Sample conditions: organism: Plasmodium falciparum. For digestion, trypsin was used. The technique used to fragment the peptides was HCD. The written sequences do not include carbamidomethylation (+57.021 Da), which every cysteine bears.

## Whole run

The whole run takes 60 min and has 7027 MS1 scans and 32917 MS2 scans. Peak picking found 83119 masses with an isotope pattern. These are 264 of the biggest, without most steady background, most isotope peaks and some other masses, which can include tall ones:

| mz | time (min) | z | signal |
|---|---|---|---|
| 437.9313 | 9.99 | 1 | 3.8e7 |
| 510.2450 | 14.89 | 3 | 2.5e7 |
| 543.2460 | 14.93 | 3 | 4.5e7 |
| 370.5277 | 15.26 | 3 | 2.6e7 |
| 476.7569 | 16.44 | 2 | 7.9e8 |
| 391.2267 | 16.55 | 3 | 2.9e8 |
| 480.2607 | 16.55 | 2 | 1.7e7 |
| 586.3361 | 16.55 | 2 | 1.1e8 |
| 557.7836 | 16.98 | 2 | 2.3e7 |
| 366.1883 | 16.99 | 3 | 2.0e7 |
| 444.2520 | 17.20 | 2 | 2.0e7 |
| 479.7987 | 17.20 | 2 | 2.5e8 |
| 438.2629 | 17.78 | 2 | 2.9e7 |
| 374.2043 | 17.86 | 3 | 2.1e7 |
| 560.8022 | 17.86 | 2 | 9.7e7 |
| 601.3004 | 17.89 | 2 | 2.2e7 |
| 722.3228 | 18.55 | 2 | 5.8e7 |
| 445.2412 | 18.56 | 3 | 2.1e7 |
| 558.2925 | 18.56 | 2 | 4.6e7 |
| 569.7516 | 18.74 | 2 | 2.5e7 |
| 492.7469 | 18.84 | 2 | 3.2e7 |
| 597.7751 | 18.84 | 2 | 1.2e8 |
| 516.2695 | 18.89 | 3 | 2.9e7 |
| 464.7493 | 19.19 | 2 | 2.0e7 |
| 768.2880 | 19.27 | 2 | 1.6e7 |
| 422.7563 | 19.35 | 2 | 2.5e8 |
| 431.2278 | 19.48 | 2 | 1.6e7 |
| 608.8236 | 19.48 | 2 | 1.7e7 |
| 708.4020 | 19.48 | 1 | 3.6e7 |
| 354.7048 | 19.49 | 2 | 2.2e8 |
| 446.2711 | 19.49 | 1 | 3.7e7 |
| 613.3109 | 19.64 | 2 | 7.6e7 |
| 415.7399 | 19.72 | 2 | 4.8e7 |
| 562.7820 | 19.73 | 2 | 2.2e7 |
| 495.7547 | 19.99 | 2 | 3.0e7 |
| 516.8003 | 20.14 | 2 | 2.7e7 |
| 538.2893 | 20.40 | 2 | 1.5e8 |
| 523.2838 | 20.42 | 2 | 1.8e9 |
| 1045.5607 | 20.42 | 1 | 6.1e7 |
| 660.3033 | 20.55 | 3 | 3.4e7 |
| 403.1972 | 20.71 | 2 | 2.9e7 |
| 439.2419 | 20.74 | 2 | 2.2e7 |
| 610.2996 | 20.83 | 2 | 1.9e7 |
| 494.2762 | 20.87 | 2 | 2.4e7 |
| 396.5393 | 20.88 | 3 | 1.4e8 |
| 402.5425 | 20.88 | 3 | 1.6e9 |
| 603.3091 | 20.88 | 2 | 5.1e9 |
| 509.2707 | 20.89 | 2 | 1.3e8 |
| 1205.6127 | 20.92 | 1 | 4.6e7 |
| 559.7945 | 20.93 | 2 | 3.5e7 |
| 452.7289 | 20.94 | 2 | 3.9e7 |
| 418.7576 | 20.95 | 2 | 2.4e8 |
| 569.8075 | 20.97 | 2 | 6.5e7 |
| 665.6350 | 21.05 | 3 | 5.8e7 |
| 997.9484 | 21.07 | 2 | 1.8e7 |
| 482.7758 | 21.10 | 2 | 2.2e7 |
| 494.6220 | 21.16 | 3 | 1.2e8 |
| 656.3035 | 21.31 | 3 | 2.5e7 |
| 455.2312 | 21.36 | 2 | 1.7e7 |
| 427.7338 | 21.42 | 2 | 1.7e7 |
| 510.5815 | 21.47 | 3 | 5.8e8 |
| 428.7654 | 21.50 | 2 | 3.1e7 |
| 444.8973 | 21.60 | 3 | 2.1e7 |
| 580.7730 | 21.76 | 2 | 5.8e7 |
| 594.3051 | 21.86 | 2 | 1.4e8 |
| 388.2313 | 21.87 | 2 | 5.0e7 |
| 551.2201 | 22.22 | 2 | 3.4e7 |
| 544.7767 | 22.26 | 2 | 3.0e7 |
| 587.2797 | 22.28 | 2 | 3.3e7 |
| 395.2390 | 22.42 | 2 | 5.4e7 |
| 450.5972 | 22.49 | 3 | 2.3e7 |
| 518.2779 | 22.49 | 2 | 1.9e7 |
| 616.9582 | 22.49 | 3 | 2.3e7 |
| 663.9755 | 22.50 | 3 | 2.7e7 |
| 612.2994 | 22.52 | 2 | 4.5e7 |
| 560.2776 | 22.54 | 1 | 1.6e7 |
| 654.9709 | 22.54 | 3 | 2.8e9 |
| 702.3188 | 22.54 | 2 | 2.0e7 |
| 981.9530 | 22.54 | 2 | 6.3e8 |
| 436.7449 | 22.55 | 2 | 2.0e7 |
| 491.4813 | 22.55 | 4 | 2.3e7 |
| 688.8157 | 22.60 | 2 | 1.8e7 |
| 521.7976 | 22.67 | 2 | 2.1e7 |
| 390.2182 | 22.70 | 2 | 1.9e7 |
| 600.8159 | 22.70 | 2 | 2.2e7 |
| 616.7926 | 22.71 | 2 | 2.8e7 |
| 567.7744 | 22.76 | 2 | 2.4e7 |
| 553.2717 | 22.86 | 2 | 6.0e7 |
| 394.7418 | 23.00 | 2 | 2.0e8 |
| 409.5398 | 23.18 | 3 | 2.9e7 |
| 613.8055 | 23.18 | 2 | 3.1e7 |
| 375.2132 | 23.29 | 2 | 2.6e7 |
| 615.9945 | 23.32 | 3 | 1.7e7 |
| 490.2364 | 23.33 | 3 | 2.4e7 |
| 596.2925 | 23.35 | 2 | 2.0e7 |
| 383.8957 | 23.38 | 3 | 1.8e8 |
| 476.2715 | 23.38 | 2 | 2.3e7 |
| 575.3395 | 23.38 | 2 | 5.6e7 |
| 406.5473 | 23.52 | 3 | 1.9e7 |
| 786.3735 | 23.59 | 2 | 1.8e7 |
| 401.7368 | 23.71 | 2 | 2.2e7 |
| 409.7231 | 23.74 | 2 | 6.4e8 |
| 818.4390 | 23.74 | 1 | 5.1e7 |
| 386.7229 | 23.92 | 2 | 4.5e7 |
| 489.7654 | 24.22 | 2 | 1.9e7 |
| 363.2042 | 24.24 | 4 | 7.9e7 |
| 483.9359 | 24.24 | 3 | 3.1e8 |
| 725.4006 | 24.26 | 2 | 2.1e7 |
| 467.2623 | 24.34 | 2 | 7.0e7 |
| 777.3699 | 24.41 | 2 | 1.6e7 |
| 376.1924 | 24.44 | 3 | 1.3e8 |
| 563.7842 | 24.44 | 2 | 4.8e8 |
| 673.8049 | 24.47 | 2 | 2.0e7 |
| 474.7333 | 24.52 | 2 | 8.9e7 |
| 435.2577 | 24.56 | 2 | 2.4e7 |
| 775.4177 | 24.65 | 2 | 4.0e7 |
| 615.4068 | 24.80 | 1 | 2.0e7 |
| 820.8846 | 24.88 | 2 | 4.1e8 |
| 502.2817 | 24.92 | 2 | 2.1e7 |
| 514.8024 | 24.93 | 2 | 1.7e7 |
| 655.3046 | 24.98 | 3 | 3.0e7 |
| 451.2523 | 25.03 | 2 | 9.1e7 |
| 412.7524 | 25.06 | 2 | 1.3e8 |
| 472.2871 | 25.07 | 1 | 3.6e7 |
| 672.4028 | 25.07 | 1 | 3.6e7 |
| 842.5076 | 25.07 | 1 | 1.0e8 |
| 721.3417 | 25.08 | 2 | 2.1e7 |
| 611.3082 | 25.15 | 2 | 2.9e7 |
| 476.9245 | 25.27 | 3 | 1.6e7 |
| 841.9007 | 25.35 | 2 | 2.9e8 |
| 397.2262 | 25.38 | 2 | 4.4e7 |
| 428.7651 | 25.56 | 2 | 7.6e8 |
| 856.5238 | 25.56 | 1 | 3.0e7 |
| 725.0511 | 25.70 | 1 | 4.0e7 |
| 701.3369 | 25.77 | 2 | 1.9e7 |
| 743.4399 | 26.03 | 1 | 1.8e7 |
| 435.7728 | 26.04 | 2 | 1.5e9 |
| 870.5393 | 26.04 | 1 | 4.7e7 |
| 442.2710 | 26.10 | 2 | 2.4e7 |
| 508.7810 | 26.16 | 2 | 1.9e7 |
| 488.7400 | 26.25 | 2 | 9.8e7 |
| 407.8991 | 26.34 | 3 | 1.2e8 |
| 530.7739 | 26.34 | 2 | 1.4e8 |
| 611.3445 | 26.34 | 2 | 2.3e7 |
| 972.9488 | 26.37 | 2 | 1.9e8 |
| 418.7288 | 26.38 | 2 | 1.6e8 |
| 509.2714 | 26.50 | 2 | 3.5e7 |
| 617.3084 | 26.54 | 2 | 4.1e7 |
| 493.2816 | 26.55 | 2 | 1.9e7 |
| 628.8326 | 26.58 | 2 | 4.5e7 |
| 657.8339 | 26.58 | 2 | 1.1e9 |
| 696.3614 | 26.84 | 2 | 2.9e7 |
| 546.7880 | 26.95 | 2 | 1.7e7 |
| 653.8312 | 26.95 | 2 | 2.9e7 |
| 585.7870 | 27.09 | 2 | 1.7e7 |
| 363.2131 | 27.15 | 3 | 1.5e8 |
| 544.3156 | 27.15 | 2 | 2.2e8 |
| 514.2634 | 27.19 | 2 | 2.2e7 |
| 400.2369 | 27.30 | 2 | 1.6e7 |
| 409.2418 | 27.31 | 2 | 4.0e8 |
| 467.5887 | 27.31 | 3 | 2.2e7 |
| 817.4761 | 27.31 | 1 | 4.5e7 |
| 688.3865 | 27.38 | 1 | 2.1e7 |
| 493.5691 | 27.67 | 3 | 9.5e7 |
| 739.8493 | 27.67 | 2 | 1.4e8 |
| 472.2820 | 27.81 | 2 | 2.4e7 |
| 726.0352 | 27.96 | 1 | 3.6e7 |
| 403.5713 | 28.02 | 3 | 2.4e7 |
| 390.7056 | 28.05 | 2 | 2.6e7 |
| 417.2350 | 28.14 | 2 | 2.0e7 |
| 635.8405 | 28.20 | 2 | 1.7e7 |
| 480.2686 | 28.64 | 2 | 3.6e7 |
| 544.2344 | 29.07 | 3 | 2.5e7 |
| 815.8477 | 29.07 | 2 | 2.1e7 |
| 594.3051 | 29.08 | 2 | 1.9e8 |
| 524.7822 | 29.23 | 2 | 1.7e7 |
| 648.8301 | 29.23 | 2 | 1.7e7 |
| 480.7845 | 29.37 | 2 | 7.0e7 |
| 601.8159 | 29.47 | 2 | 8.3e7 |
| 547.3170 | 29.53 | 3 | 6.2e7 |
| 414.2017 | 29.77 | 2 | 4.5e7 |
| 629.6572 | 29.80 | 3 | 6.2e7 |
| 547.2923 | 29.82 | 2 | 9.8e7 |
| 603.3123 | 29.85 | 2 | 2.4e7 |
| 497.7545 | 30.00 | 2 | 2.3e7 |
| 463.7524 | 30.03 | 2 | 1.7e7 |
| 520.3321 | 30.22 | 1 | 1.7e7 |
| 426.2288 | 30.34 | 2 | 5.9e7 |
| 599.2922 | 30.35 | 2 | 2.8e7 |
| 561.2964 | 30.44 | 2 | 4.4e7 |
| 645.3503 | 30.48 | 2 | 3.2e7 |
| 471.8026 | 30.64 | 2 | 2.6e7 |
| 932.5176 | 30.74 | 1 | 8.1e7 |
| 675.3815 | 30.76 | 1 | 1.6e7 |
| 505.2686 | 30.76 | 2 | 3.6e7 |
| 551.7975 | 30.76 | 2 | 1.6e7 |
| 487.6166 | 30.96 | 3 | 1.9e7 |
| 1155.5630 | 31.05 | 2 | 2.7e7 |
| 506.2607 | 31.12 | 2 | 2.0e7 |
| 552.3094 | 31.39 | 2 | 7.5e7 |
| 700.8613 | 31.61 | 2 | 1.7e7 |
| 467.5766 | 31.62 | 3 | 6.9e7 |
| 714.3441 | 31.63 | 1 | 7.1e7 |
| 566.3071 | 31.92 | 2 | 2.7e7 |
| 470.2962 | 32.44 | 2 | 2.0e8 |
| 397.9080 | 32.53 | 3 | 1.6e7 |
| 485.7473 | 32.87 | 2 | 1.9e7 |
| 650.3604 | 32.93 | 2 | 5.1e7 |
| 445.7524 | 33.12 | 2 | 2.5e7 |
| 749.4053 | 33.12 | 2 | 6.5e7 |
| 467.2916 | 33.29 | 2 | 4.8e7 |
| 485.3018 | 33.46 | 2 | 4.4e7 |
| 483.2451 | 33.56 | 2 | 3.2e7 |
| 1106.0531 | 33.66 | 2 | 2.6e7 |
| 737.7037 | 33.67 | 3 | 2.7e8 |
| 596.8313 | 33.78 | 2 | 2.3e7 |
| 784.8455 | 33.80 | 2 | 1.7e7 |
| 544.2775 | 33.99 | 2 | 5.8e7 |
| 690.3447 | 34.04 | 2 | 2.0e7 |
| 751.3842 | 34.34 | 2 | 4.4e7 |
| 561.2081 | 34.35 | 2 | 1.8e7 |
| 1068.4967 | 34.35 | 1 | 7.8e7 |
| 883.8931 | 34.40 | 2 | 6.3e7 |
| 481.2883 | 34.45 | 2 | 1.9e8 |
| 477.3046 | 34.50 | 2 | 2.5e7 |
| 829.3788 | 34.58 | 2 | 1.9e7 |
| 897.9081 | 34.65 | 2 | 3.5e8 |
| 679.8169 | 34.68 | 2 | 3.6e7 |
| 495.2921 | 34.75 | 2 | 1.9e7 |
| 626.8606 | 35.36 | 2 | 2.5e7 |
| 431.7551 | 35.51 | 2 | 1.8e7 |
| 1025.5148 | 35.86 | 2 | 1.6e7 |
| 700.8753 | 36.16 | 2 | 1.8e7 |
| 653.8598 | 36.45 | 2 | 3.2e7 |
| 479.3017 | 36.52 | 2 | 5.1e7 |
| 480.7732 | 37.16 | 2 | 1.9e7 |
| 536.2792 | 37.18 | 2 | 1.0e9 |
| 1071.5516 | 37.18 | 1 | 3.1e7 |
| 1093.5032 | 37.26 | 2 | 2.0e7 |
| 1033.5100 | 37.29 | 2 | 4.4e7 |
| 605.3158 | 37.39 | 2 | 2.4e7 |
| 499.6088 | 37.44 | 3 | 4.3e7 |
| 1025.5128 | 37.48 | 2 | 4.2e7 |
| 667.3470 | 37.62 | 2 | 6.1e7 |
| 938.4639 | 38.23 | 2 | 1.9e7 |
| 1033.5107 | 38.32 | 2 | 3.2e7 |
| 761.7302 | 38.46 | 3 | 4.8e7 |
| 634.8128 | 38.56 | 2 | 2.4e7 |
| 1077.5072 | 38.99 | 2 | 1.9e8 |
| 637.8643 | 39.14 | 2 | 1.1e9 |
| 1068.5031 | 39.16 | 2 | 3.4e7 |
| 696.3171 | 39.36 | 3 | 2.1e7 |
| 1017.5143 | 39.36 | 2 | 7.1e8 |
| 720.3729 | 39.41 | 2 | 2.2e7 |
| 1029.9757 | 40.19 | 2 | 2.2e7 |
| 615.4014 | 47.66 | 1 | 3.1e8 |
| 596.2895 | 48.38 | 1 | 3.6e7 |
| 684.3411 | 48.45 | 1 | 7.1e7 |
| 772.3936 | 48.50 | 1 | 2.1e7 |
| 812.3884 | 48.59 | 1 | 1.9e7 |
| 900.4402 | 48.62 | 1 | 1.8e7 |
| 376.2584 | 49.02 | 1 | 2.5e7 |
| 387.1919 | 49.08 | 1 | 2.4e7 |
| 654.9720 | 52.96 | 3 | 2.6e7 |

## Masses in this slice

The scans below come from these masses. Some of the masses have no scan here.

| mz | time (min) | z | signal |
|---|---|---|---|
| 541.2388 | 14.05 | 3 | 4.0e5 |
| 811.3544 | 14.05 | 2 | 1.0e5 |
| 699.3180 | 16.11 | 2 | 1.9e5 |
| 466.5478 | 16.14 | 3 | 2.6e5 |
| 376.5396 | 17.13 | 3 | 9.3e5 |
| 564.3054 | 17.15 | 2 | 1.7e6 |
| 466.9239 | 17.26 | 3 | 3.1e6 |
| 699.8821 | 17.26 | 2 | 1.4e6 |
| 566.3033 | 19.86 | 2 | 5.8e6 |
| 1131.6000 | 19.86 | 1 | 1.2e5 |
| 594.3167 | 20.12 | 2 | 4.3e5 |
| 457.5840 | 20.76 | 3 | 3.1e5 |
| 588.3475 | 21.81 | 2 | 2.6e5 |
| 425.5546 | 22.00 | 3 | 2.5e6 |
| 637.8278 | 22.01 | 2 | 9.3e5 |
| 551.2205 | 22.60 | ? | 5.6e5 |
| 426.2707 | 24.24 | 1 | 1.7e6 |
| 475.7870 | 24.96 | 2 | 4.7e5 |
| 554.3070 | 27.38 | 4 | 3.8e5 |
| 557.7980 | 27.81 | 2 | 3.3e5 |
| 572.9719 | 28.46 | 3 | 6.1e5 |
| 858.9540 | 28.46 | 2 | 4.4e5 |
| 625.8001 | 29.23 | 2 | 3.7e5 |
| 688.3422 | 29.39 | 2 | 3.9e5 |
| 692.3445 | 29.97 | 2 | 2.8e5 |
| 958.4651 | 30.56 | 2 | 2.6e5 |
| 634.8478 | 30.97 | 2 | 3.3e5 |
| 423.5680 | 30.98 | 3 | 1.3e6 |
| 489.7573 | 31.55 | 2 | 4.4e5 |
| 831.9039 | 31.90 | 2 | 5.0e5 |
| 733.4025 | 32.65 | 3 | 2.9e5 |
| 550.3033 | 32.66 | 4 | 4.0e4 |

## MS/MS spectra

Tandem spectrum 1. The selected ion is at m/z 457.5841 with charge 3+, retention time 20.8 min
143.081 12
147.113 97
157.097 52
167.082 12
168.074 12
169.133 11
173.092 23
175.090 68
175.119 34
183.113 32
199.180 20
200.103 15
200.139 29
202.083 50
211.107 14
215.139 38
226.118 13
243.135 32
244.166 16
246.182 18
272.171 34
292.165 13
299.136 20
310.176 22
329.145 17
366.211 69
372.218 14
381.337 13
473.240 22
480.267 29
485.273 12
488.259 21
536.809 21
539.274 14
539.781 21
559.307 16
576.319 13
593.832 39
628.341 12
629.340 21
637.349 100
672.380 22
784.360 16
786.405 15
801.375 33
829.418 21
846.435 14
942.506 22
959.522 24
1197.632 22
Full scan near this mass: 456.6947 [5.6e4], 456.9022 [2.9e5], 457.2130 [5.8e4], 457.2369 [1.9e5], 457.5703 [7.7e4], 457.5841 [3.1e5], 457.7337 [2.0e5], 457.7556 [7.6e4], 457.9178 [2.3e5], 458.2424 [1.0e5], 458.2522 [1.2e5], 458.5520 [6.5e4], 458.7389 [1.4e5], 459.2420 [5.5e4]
What each peak is: {"y1": 175.119, "y2": 272.171, "y6^2": 366.211, "y7": 846.435, "y8": 959.522, "y8^2": 480.267, "y9^2": 536.809, "y10^2": 593.832, "y11^2": 637.349, "b3": 299.136, "y7-NH3": 829.418, "y8-NH3": 942.506, "y11-H2O^2": 628.341, "b2-H2O": 167.082, "a2": 157.097}
Match: PSNIIDTTTRPR
Conf.: 0.99

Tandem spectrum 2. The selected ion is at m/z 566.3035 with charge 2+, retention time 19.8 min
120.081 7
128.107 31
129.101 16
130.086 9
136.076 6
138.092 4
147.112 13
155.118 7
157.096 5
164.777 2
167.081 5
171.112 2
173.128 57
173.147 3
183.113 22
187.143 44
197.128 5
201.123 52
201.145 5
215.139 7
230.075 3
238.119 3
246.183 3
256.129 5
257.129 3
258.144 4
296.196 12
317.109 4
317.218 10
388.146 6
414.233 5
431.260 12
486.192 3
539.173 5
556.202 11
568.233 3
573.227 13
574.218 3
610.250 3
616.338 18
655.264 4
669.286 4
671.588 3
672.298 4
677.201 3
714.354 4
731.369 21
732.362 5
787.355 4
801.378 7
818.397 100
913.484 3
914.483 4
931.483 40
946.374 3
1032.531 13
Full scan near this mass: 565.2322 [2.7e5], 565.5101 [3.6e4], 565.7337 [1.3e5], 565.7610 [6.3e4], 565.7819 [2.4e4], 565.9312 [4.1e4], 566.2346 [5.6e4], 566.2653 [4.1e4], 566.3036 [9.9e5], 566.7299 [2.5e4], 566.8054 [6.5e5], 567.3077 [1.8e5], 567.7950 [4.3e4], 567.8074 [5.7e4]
What each peak is: {"y1": 147.112, "y2": 246.183, "y3": 317.218, "y4": 431.260, "y6": 616.338, "y7": 731.369, "y8": 818.397, "y9": 931.483, "y10": 1032.531, "b2": 201.123, "y1-H2O": 129.101, "y1-NH3": 130.086, "y4-NH3": 414.233, "y8-NH3": 801.378, "b2-H2O": 183.113, "b3-H2O": 296.196, "a2": 173.128, "int(AV)": 171.112, "int(TI-CO)": 187.143, "int(TI-H2O)": 197.128, "int(TI)": 215.139, "int(DN)": 230.075, "int(SDN)": 317.109, "int(SDNA)": 388.146}
Match: VTISDNANAVK
Conf.: 0.99

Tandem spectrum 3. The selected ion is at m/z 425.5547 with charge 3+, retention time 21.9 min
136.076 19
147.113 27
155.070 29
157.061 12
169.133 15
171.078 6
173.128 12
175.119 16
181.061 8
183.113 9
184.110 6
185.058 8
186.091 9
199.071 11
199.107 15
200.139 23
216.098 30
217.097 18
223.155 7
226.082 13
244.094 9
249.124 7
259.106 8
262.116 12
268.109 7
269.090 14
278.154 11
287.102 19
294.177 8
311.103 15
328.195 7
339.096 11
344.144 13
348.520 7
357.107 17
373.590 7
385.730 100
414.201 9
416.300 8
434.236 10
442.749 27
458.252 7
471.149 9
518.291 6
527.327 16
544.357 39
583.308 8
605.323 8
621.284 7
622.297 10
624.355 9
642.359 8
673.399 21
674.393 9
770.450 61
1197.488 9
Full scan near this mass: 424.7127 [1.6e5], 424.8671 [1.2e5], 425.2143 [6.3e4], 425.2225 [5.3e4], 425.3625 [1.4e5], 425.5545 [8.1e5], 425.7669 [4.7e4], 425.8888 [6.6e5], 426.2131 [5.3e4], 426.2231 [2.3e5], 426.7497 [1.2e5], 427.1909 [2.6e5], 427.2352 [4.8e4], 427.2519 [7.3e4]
What each peak is: {"y1": 147.113, "y3": 416.300, "y4": 544.357, "y5": 673.399, "y6": 770.450, "y6^2": 385.730, "y7^2": 442.749, "b2": 244.094, "y3-NH3^2": 200.139, "y4-NH3": 527.327, "y5-H2O^2": 328.195, "y7-NH3^2": 434.236, "b2-H2O": 226.082, "a2": 216.098}
Match: NEFNPEQLRK
Conf.: 0.99

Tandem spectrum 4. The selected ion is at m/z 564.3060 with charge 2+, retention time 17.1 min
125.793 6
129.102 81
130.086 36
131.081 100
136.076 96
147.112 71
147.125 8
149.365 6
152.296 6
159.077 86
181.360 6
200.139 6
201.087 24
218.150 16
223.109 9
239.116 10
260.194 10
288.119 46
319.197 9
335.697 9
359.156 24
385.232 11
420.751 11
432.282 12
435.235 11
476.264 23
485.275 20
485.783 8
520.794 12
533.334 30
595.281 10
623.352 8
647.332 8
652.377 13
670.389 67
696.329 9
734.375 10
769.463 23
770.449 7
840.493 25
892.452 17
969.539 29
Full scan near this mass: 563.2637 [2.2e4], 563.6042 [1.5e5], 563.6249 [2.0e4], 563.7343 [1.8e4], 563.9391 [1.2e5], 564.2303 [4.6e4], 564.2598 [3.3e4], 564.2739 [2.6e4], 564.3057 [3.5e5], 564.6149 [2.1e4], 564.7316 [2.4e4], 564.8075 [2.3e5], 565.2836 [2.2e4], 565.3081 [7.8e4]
What each peak is: {"y1": 147.112, "y2": 218.150, "y3": 319.197, "y4": 432.282, "y5": 533.334, "y6": 670.389, "y6^2": 335.697, "y7": 769.463, "y7^2": 385.232, "y8": 840.493, "y8^2": 420.751, "y9": 969.539, "y9^2": 485.275, "y10^2": 520.794, "b2": 159.077, "b3": 288.119, "b4": 359.156, "b6": 595.281, "b7": 696.329, "y1-H2O": 129.102, "y1-NH3": 130.086, "y2-H2O": 200.139, "y6-H2O": 652.377, "y9-H2O^2": 476.264, "b9-H2O": 892.452, "a2": 131.081, "int(AE)": 201.087, "int(HT)": 239.116}
Match: SAEAVHTLTAK
Conf.: 0.99

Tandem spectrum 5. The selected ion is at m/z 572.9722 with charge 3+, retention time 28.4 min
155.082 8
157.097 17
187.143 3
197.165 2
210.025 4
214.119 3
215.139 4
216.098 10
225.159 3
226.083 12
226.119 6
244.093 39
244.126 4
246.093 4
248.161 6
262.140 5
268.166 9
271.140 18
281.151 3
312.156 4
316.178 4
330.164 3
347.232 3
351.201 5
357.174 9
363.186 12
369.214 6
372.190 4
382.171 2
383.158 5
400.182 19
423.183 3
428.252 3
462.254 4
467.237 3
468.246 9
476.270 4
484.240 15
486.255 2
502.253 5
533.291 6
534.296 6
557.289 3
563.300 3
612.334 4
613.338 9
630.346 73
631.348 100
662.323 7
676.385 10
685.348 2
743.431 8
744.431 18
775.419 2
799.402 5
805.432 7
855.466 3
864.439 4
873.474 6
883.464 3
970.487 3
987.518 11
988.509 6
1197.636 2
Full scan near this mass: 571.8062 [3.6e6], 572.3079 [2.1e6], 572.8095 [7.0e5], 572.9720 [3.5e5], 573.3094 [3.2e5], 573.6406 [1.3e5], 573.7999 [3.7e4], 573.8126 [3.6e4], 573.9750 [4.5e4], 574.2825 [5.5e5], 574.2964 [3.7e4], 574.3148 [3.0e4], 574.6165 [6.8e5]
What each peak is: {"y2": 248.161, "y3": 347.232, "y4": 462.254, "y6": 676.385, "y7": 805.432, "b2": 244.126, "b4": 428.252, "b5": 557.289, "b6": 685.348, "b7": 799.402, "b2-H2O": 226.119}
Match: DKLAEQNLETLDVTK
Conf.: 0.90
Apparently also in the isolation window: GVNEIPGLTDK (2+, m/z 571.81): b2 157.097, y2 262.140, b3 271.140, y3 363.186, b4 400.182, y4 476.270, y5 533.291, y6 630.346, y7 743.431

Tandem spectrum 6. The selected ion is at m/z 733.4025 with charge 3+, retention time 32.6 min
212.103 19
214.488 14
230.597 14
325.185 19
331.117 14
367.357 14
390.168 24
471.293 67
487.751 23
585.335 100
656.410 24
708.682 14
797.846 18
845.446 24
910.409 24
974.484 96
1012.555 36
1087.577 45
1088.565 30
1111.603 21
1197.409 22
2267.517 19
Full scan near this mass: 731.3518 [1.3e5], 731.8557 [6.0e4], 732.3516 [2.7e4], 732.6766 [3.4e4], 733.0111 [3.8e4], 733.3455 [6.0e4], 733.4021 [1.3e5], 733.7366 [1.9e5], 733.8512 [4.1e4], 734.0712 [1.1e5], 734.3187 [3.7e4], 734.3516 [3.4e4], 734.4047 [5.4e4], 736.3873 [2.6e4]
What each peak is: {"y4": 471.293, "y6": 656.410, "y9": 1012.555, "y10": 1111.603, "b5": 585.335, "b7": 845.446, "b8": 974.484, "b8^2": 487.751, "b9": 1087.577, "int(PN)": 212.103, "int(PNI)": 325.185, "int(PYE)": 390.168}
Match: DRSLLPYEIVNNQGKPNIK
Conf.: 0.90

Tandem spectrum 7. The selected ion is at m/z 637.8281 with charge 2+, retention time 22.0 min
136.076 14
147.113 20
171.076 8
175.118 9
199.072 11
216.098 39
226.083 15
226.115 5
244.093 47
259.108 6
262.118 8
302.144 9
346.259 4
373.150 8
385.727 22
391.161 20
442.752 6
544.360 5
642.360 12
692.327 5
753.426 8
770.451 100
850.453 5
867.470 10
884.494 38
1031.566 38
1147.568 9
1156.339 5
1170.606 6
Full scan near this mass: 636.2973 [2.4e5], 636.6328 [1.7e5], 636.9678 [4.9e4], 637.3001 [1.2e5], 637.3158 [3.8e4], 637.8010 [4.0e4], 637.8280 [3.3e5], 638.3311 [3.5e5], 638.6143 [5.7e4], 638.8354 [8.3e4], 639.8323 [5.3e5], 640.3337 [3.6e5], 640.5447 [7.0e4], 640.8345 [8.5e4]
Same neutral mass as scan 3, in a different charge state and at about the same time. Recurring here: that scan's b2, y1, y4, y6, y6^2 and y7^2.
What each peak is: {"y1": 147.113, "y4": 544.360, "y6": 770.451, "y6^2": 385.727, "y7": 884.494, "y7^2": 442.752, "y8": 1031.566, "b2": 244.093, "b3": 391.161, "y6-NH3": 753.426, "y7-NH3": 867.470, "b2-H2O": 226.083, "b3-H2O": 373.150, "a2": 216.098, "int(FN)": 262.118}
Match: NEFNPEQLRK
Conf.: 0.99

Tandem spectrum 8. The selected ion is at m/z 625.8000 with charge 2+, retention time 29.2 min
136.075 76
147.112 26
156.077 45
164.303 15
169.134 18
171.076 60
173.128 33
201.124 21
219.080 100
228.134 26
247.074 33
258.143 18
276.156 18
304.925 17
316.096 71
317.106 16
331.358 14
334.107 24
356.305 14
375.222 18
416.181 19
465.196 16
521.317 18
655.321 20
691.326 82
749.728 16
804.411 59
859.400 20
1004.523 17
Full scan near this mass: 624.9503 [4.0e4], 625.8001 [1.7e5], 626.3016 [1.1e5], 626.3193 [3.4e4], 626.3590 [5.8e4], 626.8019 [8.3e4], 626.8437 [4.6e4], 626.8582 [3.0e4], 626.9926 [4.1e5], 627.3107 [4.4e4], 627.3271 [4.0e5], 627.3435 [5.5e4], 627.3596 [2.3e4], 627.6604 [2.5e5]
What each peak is: {"y1": 147.112, "y2": 276.156, "y3": 375.222, "y6": 691.326, "y7": 804.411, "y9": 1004.523, "b2": 247.074, "b3": 334.107, "y2-H2O": 258.143, "b3-H2O": 316.096, "a2": 219.080, "int(SL-CO)": 173.128, "int(SL)": 201.124, "int(SDN)": 317.106, "int(SDNV)": 416.181}
Match: DMSLISDNVEK
Conf.: 0.99

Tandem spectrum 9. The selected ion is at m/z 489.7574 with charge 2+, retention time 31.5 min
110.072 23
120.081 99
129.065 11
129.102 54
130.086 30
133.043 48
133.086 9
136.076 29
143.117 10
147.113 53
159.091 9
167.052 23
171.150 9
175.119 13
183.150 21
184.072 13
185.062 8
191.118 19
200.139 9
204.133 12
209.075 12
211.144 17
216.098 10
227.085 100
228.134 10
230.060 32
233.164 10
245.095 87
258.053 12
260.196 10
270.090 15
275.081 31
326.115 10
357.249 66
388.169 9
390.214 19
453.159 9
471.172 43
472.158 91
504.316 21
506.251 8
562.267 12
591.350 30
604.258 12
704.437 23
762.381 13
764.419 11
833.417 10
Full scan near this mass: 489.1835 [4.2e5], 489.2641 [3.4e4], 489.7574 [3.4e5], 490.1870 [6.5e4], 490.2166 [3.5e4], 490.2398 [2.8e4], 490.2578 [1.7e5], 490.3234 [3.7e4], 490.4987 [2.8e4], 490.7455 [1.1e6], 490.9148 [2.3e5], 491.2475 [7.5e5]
What each peak is: {"y1": 147.113, "y2": 260.196, "y3": 357.249, "y4": 504.316, "y5": 591.350, "y6": 704.437, "b2": 275.081, "b3": 388.169, "y1-H2O": 129.102, "y1-NH3": 130.086, "b2-NH3": 258.053, "b5-H2O": 604.258, "a1": 133.043, "imm(F)": 120.081}
Match: CNISFPIK
Conf.: 0.99

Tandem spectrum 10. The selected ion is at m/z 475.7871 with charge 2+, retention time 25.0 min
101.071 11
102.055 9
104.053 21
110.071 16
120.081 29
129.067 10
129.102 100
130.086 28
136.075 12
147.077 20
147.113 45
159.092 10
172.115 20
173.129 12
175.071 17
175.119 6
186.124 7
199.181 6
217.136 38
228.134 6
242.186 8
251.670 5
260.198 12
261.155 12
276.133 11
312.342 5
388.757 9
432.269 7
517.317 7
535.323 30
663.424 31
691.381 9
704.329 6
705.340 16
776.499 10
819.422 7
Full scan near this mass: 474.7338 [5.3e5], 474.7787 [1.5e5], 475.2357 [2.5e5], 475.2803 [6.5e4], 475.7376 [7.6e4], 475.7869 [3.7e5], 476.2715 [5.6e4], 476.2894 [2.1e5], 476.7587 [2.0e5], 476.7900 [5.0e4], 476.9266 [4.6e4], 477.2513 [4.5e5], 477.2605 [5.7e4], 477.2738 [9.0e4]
What each peak is: {"y1": 147.113, "y2": 260.198, "y4": 535.323, "y5": 663.424, "y6": 776.499, "y6^2": 388.757, "y7^2": 432.269, "b2": 175.071, "b6": 691.381, "y1-H2O": 129.102, "y1-NH3": 130.086, "y2-H2O": 242.186, "y4-H2O": 517.317, "a2": 147.077, "int(FQ)": 276.133, "imm(Q)": 101.071, "imm(F)": 120.081}
Match: SSIKFQLK
Conf.: 0.99

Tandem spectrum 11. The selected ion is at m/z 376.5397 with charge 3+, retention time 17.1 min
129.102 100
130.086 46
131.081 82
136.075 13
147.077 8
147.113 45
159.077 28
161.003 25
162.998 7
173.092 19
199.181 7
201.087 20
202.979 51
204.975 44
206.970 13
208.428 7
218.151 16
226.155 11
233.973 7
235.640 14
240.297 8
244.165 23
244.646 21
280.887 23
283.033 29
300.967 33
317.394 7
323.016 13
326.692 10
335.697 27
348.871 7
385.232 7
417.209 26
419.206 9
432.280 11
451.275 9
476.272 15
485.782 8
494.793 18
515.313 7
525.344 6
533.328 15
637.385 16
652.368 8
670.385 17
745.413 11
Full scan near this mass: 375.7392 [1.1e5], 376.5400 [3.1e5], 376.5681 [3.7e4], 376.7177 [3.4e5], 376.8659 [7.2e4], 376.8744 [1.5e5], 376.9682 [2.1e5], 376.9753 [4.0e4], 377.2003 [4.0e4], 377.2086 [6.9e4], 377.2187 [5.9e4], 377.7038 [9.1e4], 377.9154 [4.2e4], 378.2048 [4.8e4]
The same neutral mass as scan 4, in a different charge state and at about the same time. Recurring here: that scan's b2, y1, y2, y4, y5, y6, y6^2 and y7^2.
What each peak is: {"y1": 147.113, "y2": 218.151, "y4": 432.280, "y5": 533.328, "y6": 670.385, "y6^2": 335.697, "y7^2": 385.232, "b2": 159.077, "y1-H2O": 129.102, "y1-NH3": 130.086, "y5-H2O": 515.313, "y6-H2O": 652.368, "y6-H2O^2": 326.692, "y9-H2O^2": 476.272, "a2": 131.081}
Match: SAEAVHTLTAK
Conf.: 0.99

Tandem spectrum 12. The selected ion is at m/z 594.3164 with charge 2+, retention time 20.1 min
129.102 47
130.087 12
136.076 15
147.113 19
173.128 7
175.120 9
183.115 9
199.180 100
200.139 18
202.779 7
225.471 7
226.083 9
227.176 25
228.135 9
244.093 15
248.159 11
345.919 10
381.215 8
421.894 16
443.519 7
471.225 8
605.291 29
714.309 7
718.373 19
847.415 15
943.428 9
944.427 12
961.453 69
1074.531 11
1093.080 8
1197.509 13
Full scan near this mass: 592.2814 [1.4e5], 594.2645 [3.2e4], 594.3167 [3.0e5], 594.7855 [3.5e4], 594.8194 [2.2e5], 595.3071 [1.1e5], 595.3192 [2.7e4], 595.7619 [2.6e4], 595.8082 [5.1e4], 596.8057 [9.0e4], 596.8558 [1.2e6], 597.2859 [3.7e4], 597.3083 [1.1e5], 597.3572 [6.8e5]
What each peak is: {"y1": 147.113, "y2": 248.159, "y5": 605.291, "y6": 718.373, "y7": 847.415, "y8": 961.453, "y9": 1074.531, "b2": 227.176, "y1-H2O": 129.102, "y1-NH3": 130.087, "y8-NH3": 944.427, "a2": 199.180, "int(IN-CO)": 200.139, "int(NE-H2O)": 226.083, "int(IN)": 228.135, "int(NE)": 244.093}
Match: IINEINNETK
Conf.: 0.99

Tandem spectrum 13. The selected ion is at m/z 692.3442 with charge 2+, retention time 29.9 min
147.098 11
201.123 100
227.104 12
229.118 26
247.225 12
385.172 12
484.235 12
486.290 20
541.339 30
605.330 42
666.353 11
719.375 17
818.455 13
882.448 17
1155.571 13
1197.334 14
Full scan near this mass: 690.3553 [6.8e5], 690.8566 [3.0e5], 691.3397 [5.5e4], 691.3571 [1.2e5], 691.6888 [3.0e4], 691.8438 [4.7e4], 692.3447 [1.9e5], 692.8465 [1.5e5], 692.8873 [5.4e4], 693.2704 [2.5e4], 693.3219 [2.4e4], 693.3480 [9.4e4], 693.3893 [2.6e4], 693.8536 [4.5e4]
What each peak is: {"y5": 605.330, "y6": 719.375, "y10": 1155.571, "b2": 229.118, "b4-H2O": 385.172, "b5-H2O": 484.235, "a2": 201.123}
Match: DISSVYNPIM[Oxidation]TK
Conf.: 0.90

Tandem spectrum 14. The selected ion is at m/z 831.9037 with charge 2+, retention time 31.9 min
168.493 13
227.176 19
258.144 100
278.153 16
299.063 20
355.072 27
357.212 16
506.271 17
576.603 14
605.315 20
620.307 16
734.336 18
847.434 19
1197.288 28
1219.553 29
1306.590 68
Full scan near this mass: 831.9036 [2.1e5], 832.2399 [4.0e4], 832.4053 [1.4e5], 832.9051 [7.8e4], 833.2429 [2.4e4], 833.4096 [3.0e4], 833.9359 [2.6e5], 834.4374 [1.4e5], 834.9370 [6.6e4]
What each peak is: {"y2": 278.153, "y5": 620.307, "y7": 847.434, "y10": 1219.553, "y11": 1306.590, "b3": 258.144, "b4": 357.212}
Match: SGLVSNEELNNLDMK
Conf.: 0.99

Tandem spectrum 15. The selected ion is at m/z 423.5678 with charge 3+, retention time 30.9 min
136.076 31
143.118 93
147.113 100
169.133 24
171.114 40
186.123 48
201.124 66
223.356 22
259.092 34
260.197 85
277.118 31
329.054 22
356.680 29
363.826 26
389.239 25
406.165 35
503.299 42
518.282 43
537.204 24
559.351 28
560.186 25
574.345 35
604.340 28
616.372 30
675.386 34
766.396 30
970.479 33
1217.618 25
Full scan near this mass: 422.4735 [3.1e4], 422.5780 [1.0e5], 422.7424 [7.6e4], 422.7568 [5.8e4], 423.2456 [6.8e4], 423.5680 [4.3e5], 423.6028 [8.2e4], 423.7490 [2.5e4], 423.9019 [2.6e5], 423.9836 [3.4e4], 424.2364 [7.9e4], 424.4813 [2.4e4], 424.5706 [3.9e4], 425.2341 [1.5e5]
What each peak is: {"y1": 147.113, "y2": 260.197, "y3": 389.239, "y4": 518.282, "y6": 766.396, "y8": 970.479, "b2": 171.114, "b5": 503.299, "b6": 604.340, "a2": 143.118, "int(GK)": 186.123, "int(EE)": 259.092, "int(FE)": 277.118}
Match: LGKGFTFEELK
Conf.: 0.99

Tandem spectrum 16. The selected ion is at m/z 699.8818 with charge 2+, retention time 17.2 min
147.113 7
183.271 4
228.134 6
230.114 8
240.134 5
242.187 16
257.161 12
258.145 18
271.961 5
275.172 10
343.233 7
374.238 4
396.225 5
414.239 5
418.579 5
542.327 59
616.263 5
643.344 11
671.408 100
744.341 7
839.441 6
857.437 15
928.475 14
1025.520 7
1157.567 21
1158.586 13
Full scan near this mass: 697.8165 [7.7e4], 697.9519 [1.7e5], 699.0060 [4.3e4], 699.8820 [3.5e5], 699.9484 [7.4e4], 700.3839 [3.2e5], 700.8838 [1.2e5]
What each peak is: {"y1": 147.113, "y2": 275.172, "y3": 374.238, "y5": 542.327, "y9": 928.475, "y11": 1157.567, "b2": 242.187, "b3": 343.233, "b6": 643.344, "b8": 857.437, "b10": 1025.520, "y2-H2O": 257.161, "y2-NH3": 258.145, "b8-H2O": 839.441, "int(VQ)": 228.134, "int(TQ)": 230.114, "int(PAVQ)": 396.225}
Match: IKTQGDVDPAVQK
Conf.: 0.99

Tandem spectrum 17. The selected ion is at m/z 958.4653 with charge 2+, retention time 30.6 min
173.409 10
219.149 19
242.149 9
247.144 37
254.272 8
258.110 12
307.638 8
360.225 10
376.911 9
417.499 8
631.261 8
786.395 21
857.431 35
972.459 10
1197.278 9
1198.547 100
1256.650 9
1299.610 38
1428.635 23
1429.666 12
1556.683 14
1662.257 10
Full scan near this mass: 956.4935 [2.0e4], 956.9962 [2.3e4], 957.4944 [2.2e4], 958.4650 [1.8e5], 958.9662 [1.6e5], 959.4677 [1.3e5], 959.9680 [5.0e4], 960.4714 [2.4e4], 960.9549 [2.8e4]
What each peak is: {"y7": 786.395, "y8": 857.431, "y9": 972.459, "y11": 1198.547, "y12": 1299.610, "y13": 1428.635, "y14": 1556.683, "b2": 247.144, "b3": 360.225, "a2": 219.149, "int(IQ)": 242.149, "int(QE)": 258.110}
Match: FVIQETPEDAPTGQMPR
Conf.: 0.99

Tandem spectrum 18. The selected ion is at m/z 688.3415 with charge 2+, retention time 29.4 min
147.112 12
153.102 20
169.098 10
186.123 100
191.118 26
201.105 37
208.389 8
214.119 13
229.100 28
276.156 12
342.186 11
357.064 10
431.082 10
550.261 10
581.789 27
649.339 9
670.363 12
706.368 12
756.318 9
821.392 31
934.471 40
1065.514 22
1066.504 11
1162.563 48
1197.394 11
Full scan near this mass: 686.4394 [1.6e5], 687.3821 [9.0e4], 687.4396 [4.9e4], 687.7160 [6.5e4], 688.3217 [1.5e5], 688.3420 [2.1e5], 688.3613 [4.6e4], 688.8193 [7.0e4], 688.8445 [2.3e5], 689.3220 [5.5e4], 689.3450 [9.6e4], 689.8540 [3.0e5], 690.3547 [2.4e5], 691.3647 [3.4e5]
What each peak is: {"y1": 147.112, "y2": 276.156, "y6": 706.368, "y7": 821.392, "y8": 934.471, "y9": 1065.514, "y10": 1162.563, "y10^2": 581.789, "b2": 214.119, "a2": 186.123, "int(PM-CO)": 201.105, "int(PM)": 229.100, "int(PMI)": 342.186}
Match: NVPMIDESTIEK
Conf.: 0.99

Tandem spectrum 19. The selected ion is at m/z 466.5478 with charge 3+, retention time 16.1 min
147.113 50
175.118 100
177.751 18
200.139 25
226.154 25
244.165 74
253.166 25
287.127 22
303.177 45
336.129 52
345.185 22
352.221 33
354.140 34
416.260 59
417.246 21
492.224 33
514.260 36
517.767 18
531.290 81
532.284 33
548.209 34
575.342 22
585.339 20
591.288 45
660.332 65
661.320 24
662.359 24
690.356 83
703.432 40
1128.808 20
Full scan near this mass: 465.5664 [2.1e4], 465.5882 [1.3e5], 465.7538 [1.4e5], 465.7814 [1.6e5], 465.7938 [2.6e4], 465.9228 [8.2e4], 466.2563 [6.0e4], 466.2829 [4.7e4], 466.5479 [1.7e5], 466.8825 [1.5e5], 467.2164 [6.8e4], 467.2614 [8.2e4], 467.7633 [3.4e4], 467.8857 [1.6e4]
What each peak is: {"y1": 175.118, "y2": 303.177, "y3": 416.260, "y4": 531.290, "y5": 660.332, "y10^2": 591.288, "b3": 354.140, "y4-NH3": 514.260, "b3-H2O": 336.129, "b5-H2O": 548.209}
Match: ESHPDATEDLQR
Conf.: 0.99

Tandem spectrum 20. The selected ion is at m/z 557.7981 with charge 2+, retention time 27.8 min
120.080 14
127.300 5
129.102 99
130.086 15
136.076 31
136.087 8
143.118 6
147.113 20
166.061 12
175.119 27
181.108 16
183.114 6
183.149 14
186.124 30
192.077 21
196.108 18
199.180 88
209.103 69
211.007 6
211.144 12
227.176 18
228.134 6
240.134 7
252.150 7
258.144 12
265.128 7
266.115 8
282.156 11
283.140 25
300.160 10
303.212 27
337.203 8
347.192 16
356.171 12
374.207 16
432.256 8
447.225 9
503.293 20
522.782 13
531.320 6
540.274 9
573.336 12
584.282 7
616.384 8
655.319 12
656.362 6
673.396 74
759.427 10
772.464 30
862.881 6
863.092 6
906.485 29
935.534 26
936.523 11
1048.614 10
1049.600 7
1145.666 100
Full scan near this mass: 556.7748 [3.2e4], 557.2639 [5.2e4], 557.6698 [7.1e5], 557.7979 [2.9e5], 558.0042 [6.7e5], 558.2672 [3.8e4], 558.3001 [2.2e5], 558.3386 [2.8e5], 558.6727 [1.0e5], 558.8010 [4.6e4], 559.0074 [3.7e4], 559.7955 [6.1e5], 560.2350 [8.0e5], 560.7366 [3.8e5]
What each peak is: {"y1": 147.113, "y3": 347.192, "y7": 759.427, "y8": 906.485, "b2": 209.103, "b3": 356.171, "b5": 584.282, "b6": 655.319, "y1-H2O": 129.102, "y1-NH3": 130.086, "y2-H2O": 258.144, "a2": 181.108, "int(FLDA)": 447.225, "imm(F)": 120.080}
Match: AHFLDAIAEK
Conf.: 0.99

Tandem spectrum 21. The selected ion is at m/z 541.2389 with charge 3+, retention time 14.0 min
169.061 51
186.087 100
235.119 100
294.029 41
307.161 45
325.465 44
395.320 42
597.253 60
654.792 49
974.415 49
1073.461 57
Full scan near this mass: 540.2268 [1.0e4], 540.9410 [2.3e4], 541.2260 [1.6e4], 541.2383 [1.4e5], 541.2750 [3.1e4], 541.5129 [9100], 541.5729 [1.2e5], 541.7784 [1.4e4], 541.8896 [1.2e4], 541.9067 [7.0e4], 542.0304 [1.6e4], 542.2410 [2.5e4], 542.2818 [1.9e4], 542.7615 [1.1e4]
What each peak is: {"y5^2": 307.161, "y8": 974.415, "y9": 1073.461, "b2": 186.087, "y10-NH3^2": 597.253, "b2-NH3": 169.061, "int(PH)": 235.119}
Match: GQEPHVDDMHNNTK
Conf.: 0.90

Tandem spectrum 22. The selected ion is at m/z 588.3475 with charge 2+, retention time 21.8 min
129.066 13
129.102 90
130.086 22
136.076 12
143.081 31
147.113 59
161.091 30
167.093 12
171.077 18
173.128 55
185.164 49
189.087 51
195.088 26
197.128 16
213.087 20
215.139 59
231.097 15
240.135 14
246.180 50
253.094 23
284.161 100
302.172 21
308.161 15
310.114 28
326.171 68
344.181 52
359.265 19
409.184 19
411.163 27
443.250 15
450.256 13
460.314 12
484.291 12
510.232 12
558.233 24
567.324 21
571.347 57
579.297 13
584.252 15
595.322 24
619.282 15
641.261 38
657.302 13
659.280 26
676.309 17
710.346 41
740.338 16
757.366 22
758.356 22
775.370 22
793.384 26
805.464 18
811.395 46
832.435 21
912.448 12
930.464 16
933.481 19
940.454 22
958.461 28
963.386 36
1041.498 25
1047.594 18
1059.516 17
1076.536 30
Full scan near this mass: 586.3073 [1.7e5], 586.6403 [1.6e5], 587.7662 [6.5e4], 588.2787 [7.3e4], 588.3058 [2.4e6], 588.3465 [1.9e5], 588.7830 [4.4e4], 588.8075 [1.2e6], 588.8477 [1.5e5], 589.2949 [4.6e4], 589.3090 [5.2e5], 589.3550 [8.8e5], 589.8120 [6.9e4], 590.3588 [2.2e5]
What each peak is: {"y1": 147.113, "y4": 450.256, "y5": 579.297, "y7": 805.464, "y9": 1047.594, "y1-H2O": 129.102, "y1-NH3": 130.086, "b2-H2O": 240.135}
Match: KEIILETTTK
Conf.: 0.85
Other possibilities: none of these [0.15]

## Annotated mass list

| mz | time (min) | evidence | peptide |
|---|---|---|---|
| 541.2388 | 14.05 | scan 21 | GQEPHVDDMHNNTK |
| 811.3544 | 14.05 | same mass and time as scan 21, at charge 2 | GQEPHVDDMHNNTK |
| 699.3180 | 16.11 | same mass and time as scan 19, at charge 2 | ESHPDATEDLQR |
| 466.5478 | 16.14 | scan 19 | ESHPDATEDLQR |
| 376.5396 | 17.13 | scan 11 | SAEAVHTLTAK |
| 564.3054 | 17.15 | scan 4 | SAEAVHTLTAK |
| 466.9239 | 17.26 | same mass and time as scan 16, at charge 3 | IKTQGDVDPAVQK |
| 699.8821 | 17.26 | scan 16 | IKTQGDVDPAVQK |
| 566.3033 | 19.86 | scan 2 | VTISDNANAVK |
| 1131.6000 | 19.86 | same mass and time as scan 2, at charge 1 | VTISDNANAVK |
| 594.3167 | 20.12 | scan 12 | IINEINNETK |
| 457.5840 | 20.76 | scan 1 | PSNIIDTTTRPR |
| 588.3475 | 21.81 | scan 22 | KEIILETTTK |
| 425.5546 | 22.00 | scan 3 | NEFNPEQLRK |
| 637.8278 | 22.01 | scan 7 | NEFNPEQLRK |
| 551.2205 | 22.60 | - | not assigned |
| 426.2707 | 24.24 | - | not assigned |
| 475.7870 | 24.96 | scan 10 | SSIKFQLK |
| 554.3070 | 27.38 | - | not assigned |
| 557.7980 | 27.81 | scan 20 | AHFLDAIAEK |
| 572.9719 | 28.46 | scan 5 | DKLAEQNLETLDVTK |
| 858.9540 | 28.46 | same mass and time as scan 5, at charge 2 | DKLAEQNLETLDVTK |
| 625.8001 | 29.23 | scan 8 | DMSLISDNVEK |
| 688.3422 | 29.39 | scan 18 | NVPMIDESTIEK |
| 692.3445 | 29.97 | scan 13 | DISSVYNPIM[Oxidation]TK |
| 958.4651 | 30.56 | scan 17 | FVIQETPEDAPTGQMPR |
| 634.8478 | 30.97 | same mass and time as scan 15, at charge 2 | LGKGFTFEELK |
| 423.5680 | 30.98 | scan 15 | LGKGFTFEELK |
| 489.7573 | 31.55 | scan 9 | CNISFPIK |
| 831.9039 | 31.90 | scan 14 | SGLVSNEELNNLDMK |
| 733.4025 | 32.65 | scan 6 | DRSLLPYEIVNNQGKPNIK |
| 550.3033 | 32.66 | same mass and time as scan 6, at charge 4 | DRSLLPYEIVNNQGKPNIK |